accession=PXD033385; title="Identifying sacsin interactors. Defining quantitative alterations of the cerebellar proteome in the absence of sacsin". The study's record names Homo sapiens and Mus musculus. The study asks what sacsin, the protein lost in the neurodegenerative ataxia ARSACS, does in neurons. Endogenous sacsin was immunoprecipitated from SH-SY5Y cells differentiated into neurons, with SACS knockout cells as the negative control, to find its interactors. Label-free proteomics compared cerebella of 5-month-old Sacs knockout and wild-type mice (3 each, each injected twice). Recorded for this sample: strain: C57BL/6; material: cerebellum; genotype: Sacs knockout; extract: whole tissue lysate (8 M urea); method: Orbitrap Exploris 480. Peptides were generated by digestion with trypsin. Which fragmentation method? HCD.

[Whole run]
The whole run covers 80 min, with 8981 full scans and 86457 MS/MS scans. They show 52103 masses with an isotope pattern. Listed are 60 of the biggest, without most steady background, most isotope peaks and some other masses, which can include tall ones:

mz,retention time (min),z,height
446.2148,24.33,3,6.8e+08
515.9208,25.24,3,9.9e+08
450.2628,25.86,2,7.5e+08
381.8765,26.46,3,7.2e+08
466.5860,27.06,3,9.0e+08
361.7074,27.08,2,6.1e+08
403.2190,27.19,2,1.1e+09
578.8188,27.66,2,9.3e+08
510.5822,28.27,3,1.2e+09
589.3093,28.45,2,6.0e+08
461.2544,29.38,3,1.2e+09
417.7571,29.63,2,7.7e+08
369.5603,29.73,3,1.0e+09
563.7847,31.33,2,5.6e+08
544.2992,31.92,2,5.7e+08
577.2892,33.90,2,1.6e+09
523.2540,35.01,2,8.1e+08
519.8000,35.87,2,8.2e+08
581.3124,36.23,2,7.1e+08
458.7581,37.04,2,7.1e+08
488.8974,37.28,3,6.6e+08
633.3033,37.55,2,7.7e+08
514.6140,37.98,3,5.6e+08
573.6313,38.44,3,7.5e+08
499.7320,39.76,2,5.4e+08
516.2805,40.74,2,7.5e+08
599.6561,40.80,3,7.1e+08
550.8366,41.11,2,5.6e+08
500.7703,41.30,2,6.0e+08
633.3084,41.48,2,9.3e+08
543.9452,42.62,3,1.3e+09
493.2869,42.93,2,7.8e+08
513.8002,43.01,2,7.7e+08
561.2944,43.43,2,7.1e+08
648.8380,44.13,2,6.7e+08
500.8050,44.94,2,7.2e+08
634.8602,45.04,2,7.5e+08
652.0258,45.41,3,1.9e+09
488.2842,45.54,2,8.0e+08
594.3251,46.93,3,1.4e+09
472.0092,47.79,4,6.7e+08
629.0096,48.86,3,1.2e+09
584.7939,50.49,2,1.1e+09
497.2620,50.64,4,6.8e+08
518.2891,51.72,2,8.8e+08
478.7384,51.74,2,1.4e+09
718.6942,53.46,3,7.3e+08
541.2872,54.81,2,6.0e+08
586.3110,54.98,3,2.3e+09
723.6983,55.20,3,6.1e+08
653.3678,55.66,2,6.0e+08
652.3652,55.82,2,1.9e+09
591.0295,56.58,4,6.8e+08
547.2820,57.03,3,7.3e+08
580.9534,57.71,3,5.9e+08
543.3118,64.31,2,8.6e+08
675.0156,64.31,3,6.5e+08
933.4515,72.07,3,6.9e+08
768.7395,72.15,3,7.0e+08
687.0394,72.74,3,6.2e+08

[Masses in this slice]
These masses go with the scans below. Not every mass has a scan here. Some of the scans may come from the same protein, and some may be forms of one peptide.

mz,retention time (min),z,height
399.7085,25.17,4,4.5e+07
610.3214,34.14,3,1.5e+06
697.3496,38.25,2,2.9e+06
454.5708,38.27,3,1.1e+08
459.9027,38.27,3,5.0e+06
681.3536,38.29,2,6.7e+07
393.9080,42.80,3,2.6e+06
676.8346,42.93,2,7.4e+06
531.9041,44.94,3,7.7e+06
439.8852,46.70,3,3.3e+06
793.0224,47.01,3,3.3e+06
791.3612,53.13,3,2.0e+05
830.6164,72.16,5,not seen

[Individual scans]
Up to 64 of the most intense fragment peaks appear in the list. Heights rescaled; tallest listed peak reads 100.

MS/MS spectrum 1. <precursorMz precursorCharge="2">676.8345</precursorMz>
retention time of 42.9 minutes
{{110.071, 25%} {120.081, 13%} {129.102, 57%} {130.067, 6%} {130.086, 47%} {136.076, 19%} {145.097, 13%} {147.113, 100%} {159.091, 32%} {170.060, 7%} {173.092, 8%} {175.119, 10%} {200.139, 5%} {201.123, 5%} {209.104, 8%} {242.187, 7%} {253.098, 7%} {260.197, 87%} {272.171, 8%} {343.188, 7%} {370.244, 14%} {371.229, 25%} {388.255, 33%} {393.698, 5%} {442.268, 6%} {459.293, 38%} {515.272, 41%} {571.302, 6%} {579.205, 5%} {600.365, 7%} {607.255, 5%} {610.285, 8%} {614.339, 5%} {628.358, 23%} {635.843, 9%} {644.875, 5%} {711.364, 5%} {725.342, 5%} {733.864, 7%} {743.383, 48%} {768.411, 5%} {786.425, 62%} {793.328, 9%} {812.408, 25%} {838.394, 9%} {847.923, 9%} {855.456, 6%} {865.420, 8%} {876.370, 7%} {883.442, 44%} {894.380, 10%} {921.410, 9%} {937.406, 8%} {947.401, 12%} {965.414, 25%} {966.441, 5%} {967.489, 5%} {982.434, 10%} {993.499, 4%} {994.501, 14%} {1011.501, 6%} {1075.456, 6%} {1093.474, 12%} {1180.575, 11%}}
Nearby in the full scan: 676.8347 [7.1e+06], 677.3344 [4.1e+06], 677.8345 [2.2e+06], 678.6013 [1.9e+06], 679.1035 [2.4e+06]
Annotation: 129.102 (y(1)-H2O); 130.086 (y(1)-NH3); 145.097 (a(2)); 147.113 (y(1)); 159.091 (immonium W); 173.092 (b(2)); 242.187 (y(2)-H2O); 260.197 (y(2)); 343.188 (internal WR); 370.244 (y(3)-H2O); 371.229 (y(3)-NH3); 388.255 (y(3)); 442.268 (y(4)-NH3); 459.293 (y(4)); 515.272 (b(4)); 571.302 (internal WRLD); 600.365 (a(5)); 610.285 (y(5)); 628.358 (b(5)); 743.383 (b(6)); 838.394 (y(7)); 876.370 (b(7)-H2O); 894.380 (b(7)); 947.401 (b(8)-H2O); 965.414 (b(8)); 994.501 (y(8)); 1075.456 (b(9)-H2O); 1093.474 (b(9)); 1180.575 (y(9))
Sequence: TAWRLDC(triox)AQLK - highly likely

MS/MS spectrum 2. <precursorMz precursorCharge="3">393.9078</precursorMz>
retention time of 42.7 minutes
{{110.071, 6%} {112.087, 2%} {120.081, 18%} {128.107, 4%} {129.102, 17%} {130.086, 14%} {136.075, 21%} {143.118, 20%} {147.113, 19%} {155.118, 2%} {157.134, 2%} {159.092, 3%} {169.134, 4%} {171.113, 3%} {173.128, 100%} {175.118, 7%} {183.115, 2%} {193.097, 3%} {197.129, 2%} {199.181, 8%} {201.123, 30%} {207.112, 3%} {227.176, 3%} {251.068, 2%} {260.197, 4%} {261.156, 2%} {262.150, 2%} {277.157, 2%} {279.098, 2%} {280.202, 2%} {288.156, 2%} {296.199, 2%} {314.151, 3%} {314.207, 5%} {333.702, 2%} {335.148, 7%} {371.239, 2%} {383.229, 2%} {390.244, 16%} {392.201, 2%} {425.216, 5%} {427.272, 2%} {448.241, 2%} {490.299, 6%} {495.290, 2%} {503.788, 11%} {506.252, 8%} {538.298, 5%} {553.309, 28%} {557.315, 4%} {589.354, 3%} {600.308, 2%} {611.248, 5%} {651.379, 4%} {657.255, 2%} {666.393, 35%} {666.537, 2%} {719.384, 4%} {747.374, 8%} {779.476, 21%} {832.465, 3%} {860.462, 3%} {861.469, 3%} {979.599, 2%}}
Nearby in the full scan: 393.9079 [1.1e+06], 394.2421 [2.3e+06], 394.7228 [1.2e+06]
Annotation: 112.087 (immonium R-NH3); 129.102 (y(1)-H2O); 130.086 (y(1)-NH3); 136.075 (immonium Y); 147.113 (y(1)); 173.128 (a(2)); 183.115 (b(2)-H2O); 199.181 (internal LI-CO); 201.123 (b(2)); 227.176 (internal LI); 277.157 (y(4)++); 288.156 (b(3)); 296.199 (internal LSL-H2O); 314.207 (internal LSL); 333.702 (y(5)++); 383.229 (b(4)-H2O); 390.244 (y(3)); 490.299 (y(8)++); 553.309 (y(4)); 666.393 (y(5)); 779.476 (y(6)); 979.599 (y(8))
Sequence: SLSLILYSRK - almost certain

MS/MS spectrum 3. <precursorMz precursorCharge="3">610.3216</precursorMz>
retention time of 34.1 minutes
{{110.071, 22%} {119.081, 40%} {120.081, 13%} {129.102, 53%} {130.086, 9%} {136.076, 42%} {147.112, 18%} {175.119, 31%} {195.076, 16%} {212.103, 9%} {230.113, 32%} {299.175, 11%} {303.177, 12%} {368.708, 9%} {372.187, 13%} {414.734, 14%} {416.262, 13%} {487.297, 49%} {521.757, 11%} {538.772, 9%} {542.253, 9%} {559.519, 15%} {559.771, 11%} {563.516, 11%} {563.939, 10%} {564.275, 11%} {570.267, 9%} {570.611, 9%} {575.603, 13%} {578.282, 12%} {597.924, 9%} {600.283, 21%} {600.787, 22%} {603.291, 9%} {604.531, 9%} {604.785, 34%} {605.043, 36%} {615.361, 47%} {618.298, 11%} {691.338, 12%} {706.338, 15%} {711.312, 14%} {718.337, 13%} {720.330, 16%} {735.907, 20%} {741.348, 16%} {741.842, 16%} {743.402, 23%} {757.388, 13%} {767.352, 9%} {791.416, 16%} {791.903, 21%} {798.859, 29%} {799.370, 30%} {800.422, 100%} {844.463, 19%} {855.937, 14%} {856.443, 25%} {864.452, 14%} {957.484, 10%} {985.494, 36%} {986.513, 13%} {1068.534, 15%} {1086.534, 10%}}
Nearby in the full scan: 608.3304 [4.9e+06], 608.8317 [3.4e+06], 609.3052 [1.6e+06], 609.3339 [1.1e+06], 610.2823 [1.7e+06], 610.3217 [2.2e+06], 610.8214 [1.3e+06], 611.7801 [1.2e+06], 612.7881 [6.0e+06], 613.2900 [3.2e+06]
Annotation: 175.119 (y(1)); 212.103 (b(2)-H2O); 230.113 (b(2)); 303.177 (y(2)); 372.187 (b(6)++); 416.262 (y(3)); 487.297 (y(4)); 615.361 (y(5)); 735.907 (y(12)++); 791.416 (y(13)-H2O++); 791.903 (y(13)-NH3++); 800.422 (y(13)++); 844.463 (y(7)); 855.937 (y(14)-NH3++); 856.443 (b(7)); 864.452 (y(14)++); 985.494 (b(8)); 1068.534 (b(9)-H2O); 1086.534 (b(9))
Sequence: TQELRDLETQQALQR - almost certain

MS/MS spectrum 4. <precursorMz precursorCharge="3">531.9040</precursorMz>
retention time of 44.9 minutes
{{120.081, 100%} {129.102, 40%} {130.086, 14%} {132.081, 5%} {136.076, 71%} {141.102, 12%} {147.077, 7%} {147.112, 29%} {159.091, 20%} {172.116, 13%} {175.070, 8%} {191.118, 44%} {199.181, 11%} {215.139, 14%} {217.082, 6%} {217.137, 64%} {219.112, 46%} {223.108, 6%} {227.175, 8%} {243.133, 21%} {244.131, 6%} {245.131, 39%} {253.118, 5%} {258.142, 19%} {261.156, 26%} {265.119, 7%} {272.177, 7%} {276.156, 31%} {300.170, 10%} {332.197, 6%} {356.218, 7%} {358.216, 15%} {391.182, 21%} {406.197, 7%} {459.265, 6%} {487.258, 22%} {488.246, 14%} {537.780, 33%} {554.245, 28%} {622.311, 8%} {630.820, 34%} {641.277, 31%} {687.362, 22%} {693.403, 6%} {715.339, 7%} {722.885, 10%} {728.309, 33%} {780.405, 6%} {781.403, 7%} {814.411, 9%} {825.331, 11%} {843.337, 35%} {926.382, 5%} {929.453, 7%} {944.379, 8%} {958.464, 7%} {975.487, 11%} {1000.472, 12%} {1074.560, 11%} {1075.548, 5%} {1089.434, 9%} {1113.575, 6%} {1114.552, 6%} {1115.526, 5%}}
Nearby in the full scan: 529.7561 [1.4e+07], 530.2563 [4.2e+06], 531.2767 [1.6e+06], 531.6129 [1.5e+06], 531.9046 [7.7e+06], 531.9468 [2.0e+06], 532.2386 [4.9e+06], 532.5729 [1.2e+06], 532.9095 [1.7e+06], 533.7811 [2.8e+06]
Annotation: 129.102 (y(1)-H2O); 130.086 (y(1)-NH3); 136.076 (immonium Y); 147.077 (internal SS-CO); 147.112 (y(1)); 175.070 (internal SS); 199.181 (internal LL-CO); 215.139 (internal LE-CO); 217.082 (internal TD); 217.137 (a(2)); 227.175 (internal LL); 243.133 (internal LE); 245.131 (b(2)); 258.142 (y(2)-H2O); 265.119 (internal YT); 276.156 (y(2)); 356.218 (internal LLE); 358.216 (b(3)); 391.182 (y(3)); 406.197 (internal LEY); 459.265 (a(4)); 487.258 (b(4)); 554.245 (y(4)); 641.277 (y(5)); 728.309 (y(6)); 825.331 (y(7)-H2O); 843.337 (y(7)); 944.379 (y(8)); 1089.434 (y(9)-H2O)
Sequence: MLLEYTDSSYDEK - almost certain

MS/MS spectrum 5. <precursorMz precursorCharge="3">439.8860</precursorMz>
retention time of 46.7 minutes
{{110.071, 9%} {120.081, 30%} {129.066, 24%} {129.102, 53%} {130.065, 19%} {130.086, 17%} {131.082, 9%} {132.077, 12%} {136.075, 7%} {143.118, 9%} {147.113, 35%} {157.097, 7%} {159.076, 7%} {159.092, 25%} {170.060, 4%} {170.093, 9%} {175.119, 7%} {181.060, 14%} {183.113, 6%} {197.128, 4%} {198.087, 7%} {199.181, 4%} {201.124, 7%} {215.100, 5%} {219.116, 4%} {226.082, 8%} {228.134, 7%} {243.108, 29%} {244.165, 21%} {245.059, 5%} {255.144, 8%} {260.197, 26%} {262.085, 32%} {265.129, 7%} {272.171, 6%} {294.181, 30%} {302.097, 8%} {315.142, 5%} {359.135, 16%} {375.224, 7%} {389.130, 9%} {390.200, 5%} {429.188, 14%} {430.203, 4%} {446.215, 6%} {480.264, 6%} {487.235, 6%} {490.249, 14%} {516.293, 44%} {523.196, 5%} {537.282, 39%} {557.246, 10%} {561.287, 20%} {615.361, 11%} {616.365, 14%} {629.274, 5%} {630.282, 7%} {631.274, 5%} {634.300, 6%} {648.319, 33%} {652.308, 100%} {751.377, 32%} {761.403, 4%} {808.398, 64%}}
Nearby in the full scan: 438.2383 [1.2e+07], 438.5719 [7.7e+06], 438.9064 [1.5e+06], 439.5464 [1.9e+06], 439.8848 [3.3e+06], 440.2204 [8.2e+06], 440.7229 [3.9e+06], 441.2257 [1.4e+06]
Annotation: 129.102 (y(1)-H2O); 130.086 (y(1)-NH3); 147.113 (y(1)); 159.092 (immonium W); 226.082 (b(2)-NH3); 243.108 (b(2)); 260.197 (y(2)); 302.097 (internal ADD); 375.224 (y(3)); 389.130 (internal SADD); 429.188 (b(3)); 490.249 (y(4)); 557.246 (b(4)); 561.287 (y(5)); 648.319 (y(6)); 761.403 (y(7))
Sequence: NQWQLSADDLK - almost certain
Probably mixed in: AGVDGWFK (2+, m/z 440.22): 129.066 (b(2)); 228.134 (b(3)); 294.181 (y(2)); 480.264 (y(3)); 537.282 (y(4)); 652.308 (y(5)); 751.377 (y(6)); 808.398 (y(7))

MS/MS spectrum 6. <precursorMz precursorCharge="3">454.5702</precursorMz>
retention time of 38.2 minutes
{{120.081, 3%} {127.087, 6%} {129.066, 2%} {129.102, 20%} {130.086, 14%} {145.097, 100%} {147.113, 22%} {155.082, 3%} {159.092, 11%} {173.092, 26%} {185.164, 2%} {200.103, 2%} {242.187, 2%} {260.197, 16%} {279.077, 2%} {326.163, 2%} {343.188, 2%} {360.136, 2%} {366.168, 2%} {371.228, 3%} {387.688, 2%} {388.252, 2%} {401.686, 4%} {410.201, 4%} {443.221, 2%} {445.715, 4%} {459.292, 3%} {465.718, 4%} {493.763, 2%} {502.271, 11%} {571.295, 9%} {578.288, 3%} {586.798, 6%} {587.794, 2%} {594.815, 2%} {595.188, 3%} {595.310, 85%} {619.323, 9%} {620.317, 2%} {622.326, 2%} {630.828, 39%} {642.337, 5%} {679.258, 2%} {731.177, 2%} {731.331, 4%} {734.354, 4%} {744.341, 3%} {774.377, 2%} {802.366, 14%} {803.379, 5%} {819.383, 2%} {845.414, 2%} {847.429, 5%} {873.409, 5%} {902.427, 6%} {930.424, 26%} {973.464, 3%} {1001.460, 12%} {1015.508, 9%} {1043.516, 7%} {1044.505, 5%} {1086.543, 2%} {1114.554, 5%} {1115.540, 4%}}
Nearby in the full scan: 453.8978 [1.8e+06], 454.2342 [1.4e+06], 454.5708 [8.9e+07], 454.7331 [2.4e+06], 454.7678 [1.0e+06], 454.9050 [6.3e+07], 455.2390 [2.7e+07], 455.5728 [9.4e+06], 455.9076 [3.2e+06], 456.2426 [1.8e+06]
Relative to scan 1, the neutral mass is about 9.03 Da heavier. Recurring here: scan 1's b(2), y(1), y(2), y(3) and y(4). Moved by the same mass: that scan's y(5) to 619.323, y(7) to 847.429.
Annotation: 129.102 (y(1)-H2O); 130.086 (y(1)-NH3); 145.097 (a(2)); 147.113 (y(1)); 155.082 (b(2)-H2O); 159.092 (immonium W); 173.092 (b(2)); 200.103 (internal AQ); 242.187 (y(2)-H2O); 260.197 (y(2)); 343.188 (internal WR); 360.136 (internal C(cam)AQ); 371.228 (y(3)-NH3); 388.252 (y(3)); 459.292 (y(4)); 493.763 (y(8)-NH3++); 502.271 (y(8)++); 571.295 (internal WRLD); 586.798 (y(9)-NH3++); 595.310 (y(9)++); 619.323 (y(5)); 630.828 (y(10)++); 734.354 (y(6)); 847.429 (y(7))
Sequence: TAWRLDC(cam)AQLK - almost certain

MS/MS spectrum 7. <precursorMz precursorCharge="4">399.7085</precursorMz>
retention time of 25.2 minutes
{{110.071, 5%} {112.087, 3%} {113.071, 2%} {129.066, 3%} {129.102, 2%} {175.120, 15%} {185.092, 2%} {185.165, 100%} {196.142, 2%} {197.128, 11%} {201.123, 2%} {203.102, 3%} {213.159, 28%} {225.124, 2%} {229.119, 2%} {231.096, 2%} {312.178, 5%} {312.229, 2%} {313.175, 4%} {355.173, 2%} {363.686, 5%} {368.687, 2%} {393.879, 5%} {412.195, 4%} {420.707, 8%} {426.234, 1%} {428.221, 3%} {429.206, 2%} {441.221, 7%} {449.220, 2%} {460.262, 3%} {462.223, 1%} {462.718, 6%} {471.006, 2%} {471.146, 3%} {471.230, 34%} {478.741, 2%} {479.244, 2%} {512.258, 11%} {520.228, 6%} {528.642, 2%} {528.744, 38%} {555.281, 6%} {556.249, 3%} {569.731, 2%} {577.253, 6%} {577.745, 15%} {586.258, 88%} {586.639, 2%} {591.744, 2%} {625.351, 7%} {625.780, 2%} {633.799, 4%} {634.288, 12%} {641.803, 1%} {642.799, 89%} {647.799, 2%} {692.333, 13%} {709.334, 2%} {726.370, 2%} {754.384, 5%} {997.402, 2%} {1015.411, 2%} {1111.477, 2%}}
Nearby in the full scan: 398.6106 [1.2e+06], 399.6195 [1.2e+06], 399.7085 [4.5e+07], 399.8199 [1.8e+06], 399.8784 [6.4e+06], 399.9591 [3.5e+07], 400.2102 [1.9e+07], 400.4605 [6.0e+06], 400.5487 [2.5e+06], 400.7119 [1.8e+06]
Annotation: 110.071 (immonium H); 112.087 (immonium R-NH3); 175.120 (y(1)); 185.165 (a(2)); 201.123 (internal LD-CO); 213.159 (b(2)); 229.119 (internal LD); 312.229 (b(3)); 355.173 (y(5)-NH3++); 363.686 (y(5)++); 412.195 (y(6)-NH3++); 420.707 (y(6)++); 460.262 (y(3)); 462.223 (y(7)-H2O++); 462.718 (y(7)-NH3++); 471.230 (y(7)++); 520.228 (y(8)-NH3++); 528.744 (y(8)++); 577.253 (y(9)-H2O++); 577.745 (y(9)-NH3++); 586.258 (y(9)++); 633.799 (y(10)-H2O++); 634.288 (y(10)-NH3++); 642.799 (y(10)++); 692.333 (y(11)++); 709.334 (y(5)-NH3); 726.370 (y(5))
Sequence: VLVLDDTNHERER - almost certain

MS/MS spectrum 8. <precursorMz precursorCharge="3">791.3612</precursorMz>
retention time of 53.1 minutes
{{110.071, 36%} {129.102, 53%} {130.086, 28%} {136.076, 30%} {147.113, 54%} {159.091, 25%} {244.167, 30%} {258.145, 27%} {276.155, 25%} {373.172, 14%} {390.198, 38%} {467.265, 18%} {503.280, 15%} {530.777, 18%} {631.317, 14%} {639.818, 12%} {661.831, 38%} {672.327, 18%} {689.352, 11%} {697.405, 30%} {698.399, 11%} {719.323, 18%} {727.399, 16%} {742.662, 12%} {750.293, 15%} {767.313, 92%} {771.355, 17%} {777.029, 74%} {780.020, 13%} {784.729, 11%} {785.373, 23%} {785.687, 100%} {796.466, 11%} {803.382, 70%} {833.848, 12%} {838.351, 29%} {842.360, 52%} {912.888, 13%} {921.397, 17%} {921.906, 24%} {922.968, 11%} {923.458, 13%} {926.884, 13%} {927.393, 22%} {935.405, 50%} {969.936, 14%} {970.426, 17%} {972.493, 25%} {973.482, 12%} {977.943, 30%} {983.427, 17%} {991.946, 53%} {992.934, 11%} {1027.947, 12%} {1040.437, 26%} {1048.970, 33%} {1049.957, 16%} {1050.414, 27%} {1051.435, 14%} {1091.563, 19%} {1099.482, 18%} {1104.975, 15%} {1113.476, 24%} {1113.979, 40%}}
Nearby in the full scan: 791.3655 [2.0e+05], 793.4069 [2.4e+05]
Annotation: 129.102 (y(1)-H2O); 130.086 (y(1)-NH3); 136.076 (immonium Y); 147.113 (y(1)); 159.091 (immonium W); 258.145 (y(2)-H2O); 276.155 (y(2)); 373.172 (y(3)-NH3); 390.198 (y(3)); 503.280 (y(4)); 530.777 (y(8)++); 661.831 (y(10)++); 672.327 (y(5)-NH3); 689.352 (y(5)); 750.293 (b(6)-NH3); 767.313 (b(6)); 785.373 (prec-H2O+++); 785.687 (prec-NH3+++); 803.382 (y(13)++); 833.848 (b(14)-NH3++); 838.351 (b(7)); 842.360 (b(14)++); 926.884 (b(15)-NH3++); 927.393 (b(15)-NH3++ 13C); 935.405 (b(8)); 983.427 (b(16)-NH3++); 991.946 (b(16)++); 1040.437 (b(17)-NH3++); 1048.970 (b(17)++); 1050.414 (b(9)); 1104.975 (b(18)-NH3++); 1113.476 (b(18)++); 1113.979 (b(18)++ 13C)
Sequence: (carb)-RYTMGDAPDFDRSQWLNEK - about even

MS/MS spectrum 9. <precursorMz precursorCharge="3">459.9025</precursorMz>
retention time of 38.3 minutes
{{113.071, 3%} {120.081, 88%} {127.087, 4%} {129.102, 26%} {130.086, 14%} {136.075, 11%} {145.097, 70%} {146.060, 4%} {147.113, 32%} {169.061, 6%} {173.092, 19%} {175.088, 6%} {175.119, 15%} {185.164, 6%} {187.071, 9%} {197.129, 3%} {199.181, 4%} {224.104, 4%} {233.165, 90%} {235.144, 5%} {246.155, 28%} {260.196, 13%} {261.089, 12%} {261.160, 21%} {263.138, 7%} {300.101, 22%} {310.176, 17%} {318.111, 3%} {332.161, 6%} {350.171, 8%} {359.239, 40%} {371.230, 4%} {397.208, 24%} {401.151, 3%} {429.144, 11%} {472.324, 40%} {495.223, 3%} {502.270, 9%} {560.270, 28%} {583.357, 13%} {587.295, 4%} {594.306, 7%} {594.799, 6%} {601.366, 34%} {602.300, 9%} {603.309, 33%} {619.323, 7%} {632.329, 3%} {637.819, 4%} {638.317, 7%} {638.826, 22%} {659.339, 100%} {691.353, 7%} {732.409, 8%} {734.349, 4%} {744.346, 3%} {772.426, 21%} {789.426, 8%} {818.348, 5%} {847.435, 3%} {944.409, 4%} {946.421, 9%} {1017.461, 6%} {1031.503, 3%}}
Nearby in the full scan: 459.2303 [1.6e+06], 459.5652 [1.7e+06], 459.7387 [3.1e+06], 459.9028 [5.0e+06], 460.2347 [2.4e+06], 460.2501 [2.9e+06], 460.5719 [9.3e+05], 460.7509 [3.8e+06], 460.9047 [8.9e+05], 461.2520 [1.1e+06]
Against scan 6, the neutral mass is about 16.00 Da heavier. The peaks in common include scan 6's b(2), y(1), y(2), y(5), y(6), y(7) and y(8)++. Moved by the same mass, divided by the ion's charge: that scan's y(9)++ to 603.309, y(10)++ to 638.826.
Annotation: 129.102 (y(1)-H2O); 130.086 (y(1)-NH3); 145.097 (a(2)); 147.113 (y(1)); 173.092 (b(2)); 260.196 (y(2)); 371.230 (y(3)-NH3); 502.270 (y(8)++); 587.295 (internal W(ox)RLD); 594.306 (y(9)-H2O++); 594.799 (y(9)-NH3++); 602.300 (y(5)-NH3); 603.309 (y(9)++); 619.323 (y(5)); 638.826 (y(10)++); 734.349 (y(6)); 847.435 (y(7))
Sequence: TAW(ox)RLDC(cam)AQLK - highly likely

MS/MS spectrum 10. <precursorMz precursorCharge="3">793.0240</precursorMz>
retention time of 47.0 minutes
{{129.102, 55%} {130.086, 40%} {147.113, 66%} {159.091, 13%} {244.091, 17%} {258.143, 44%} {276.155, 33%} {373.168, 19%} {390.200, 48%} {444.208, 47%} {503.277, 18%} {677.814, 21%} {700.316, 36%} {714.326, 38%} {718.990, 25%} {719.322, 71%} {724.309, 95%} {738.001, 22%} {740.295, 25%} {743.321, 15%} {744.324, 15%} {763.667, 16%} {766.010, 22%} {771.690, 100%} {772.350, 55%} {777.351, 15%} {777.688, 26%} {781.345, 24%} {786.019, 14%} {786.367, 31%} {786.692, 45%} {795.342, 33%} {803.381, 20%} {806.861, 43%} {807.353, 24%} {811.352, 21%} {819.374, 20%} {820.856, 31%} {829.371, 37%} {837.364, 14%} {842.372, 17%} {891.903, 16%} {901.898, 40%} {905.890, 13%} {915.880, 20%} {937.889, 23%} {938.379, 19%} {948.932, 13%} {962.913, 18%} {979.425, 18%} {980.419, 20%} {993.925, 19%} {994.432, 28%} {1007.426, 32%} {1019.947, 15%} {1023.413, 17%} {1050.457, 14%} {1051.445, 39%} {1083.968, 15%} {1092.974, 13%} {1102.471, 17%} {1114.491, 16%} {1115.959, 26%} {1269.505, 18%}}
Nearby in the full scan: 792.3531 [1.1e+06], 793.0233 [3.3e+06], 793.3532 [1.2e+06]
Annotation: 129.102 (y(1)-H2O); 130.086 (y(1)-NH3); 147.113 (y(1)); 159.091 (immonium W); 244.091 (internal GDA); 258.143 (y(2)-H2O); 276.155 (y(2)); 373.168 (y(3)-NH3); 390.200 (y(3)); 503.277 (y(4)); 677.814 (y(10)++); 740.295 (b(6)); 811.352 (b(7)); 819.374 (y(13)++); 937.889 (b(15)++); 994.432 (b(16)++); 1023.413 (b(9)); 1051.445 (b(17)++); 1102.471 (y(18)-NH3++); 1115.959 (b(18)++)
Sequence: RYTM(ox)GDAPDFDRSQW(diox)LNEK - less likely; RYTMGDAP(ox)DFDRSQW(diox)LNEK - less likely

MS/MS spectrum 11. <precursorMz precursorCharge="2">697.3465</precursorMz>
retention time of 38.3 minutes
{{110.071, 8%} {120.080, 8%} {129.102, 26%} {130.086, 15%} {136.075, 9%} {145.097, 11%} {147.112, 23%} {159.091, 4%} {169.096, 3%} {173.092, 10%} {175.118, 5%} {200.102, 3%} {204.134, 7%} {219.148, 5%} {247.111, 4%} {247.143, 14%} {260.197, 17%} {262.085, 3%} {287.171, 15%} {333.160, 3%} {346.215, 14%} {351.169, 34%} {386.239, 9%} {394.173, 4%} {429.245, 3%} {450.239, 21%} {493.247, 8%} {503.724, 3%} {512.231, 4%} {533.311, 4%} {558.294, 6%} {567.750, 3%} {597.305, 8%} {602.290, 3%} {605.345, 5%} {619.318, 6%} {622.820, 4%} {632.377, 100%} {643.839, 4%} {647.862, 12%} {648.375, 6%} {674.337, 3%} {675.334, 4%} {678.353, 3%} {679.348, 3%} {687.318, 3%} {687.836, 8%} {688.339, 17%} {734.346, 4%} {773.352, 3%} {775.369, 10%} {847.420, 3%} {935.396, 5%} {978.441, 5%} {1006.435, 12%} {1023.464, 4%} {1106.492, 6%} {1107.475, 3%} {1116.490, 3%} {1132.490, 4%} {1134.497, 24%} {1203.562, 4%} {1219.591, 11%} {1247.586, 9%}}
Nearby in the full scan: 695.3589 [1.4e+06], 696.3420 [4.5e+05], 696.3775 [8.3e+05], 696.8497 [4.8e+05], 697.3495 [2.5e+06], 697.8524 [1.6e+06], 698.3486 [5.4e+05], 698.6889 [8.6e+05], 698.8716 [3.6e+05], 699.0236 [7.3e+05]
Against scan 6, this peptide measures about 31.99 Da heavier. Recurring here: scan 6's b(2), y(1), y(2), y(5), y(6) and y(7).
Annotation: 129.102 (y(1)-H2O); 130.086 (y(1)-NH3); 145.097 (a(2)); 147.112 (y(1)); 159.091 (immonium W); 173.092 (b(2)); 260.197 (y(2)); 503.724 (b(8)++); 567.750 (b(9)++); 602.290 (y(5)-NH3); 619.318 (y(5)); 688.339 (prec-H2O++); 734.346 (y(6)); 775.369 (b(6)); 847.420 (y(7)); 935.396 (b(7)); 978.441 (a(8)); 1006.435 (b(8)); 1106.492 (a(9)); 1116.490 (b(9)-H2O); 1134.497 (b(9)); 1247.586 (b(10))
Sequence: TAW(diox)RLDC(cam)AQLK - highly likely

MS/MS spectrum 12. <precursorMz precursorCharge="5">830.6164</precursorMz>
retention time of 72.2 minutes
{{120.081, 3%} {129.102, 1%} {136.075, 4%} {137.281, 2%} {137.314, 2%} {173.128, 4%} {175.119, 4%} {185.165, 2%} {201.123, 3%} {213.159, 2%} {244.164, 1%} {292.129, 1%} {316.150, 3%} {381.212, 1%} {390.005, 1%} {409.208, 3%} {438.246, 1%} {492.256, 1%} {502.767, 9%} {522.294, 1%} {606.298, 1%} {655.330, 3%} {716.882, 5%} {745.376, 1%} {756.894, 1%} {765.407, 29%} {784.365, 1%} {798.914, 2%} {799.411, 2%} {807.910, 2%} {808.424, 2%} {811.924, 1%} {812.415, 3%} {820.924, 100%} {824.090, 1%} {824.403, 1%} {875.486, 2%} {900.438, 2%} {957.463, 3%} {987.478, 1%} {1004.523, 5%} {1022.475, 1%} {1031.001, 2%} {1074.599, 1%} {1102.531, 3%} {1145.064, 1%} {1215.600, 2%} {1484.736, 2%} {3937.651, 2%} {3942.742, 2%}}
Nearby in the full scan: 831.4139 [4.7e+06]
Annotation: 120.081 (immonium F); 129.102 (y(1)-H2O); 136.075 (immonium Y); 185.165 (a(2)); 213.159 (b(2)); 244.164 (y(2)); 1074.599 (y(9))
Sequence: VLVLDDTNHERERLDQLFEM(ox)ADQYQYQVVLVEPK - about even

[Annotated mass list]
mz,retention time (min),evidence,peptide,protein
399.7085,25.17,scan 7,VLVLDDTNHERER,Cnp
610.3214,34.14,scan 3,TQELRDLETQQALQR,Mprip
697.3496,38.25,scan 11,TAW(diox)RLDC(cam)AQLK,Cnp
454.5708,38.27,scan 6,TAWRLDC(cam)AQLK,Cnp
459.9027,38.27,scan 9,TAW(ox)RLDC(cam)AQLK,Cnp
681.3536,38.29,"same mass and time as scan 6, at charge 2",TAWRLDC(cam)AQLK,Cnp
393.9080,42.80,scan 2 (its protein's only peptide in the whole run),SLSLILYSRK,Gc (rests on one peptide)
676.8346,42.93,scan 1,TAWRLDC(triox)AQLK,Cnp
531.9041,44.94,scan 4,MLLEYTDSSYDEK,Gstm1
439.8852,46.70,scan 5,NQWQLSADDLK,Cnp
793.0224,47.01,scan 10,RYTM(ox)GDAPDFDRSQW(diox)LNEK (only a guess),"Gstm1, if the peptide is right"
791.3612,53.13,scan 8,(carb)-RYTMGDAPDFDRSQWLNEK (only a guess),"Gstm1, if the peptide is right"
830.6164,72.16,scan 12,VLVLDDTNHERERLDQLFEM(ox)ADQYQYQVVLVEPK (uncertain),"Cnp, if the peptide is right"

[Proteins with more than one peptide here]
- Scans 1, 5, 6, 7, 9 and 11: 3 peptides of 2',3'-cyclic-nucleotide 3'-phosphodiesterase (Cnp, P16330). These scans cover residues 117-129, 151-161 and 164-174 of its 420 residues. Scan 12 may belong here too.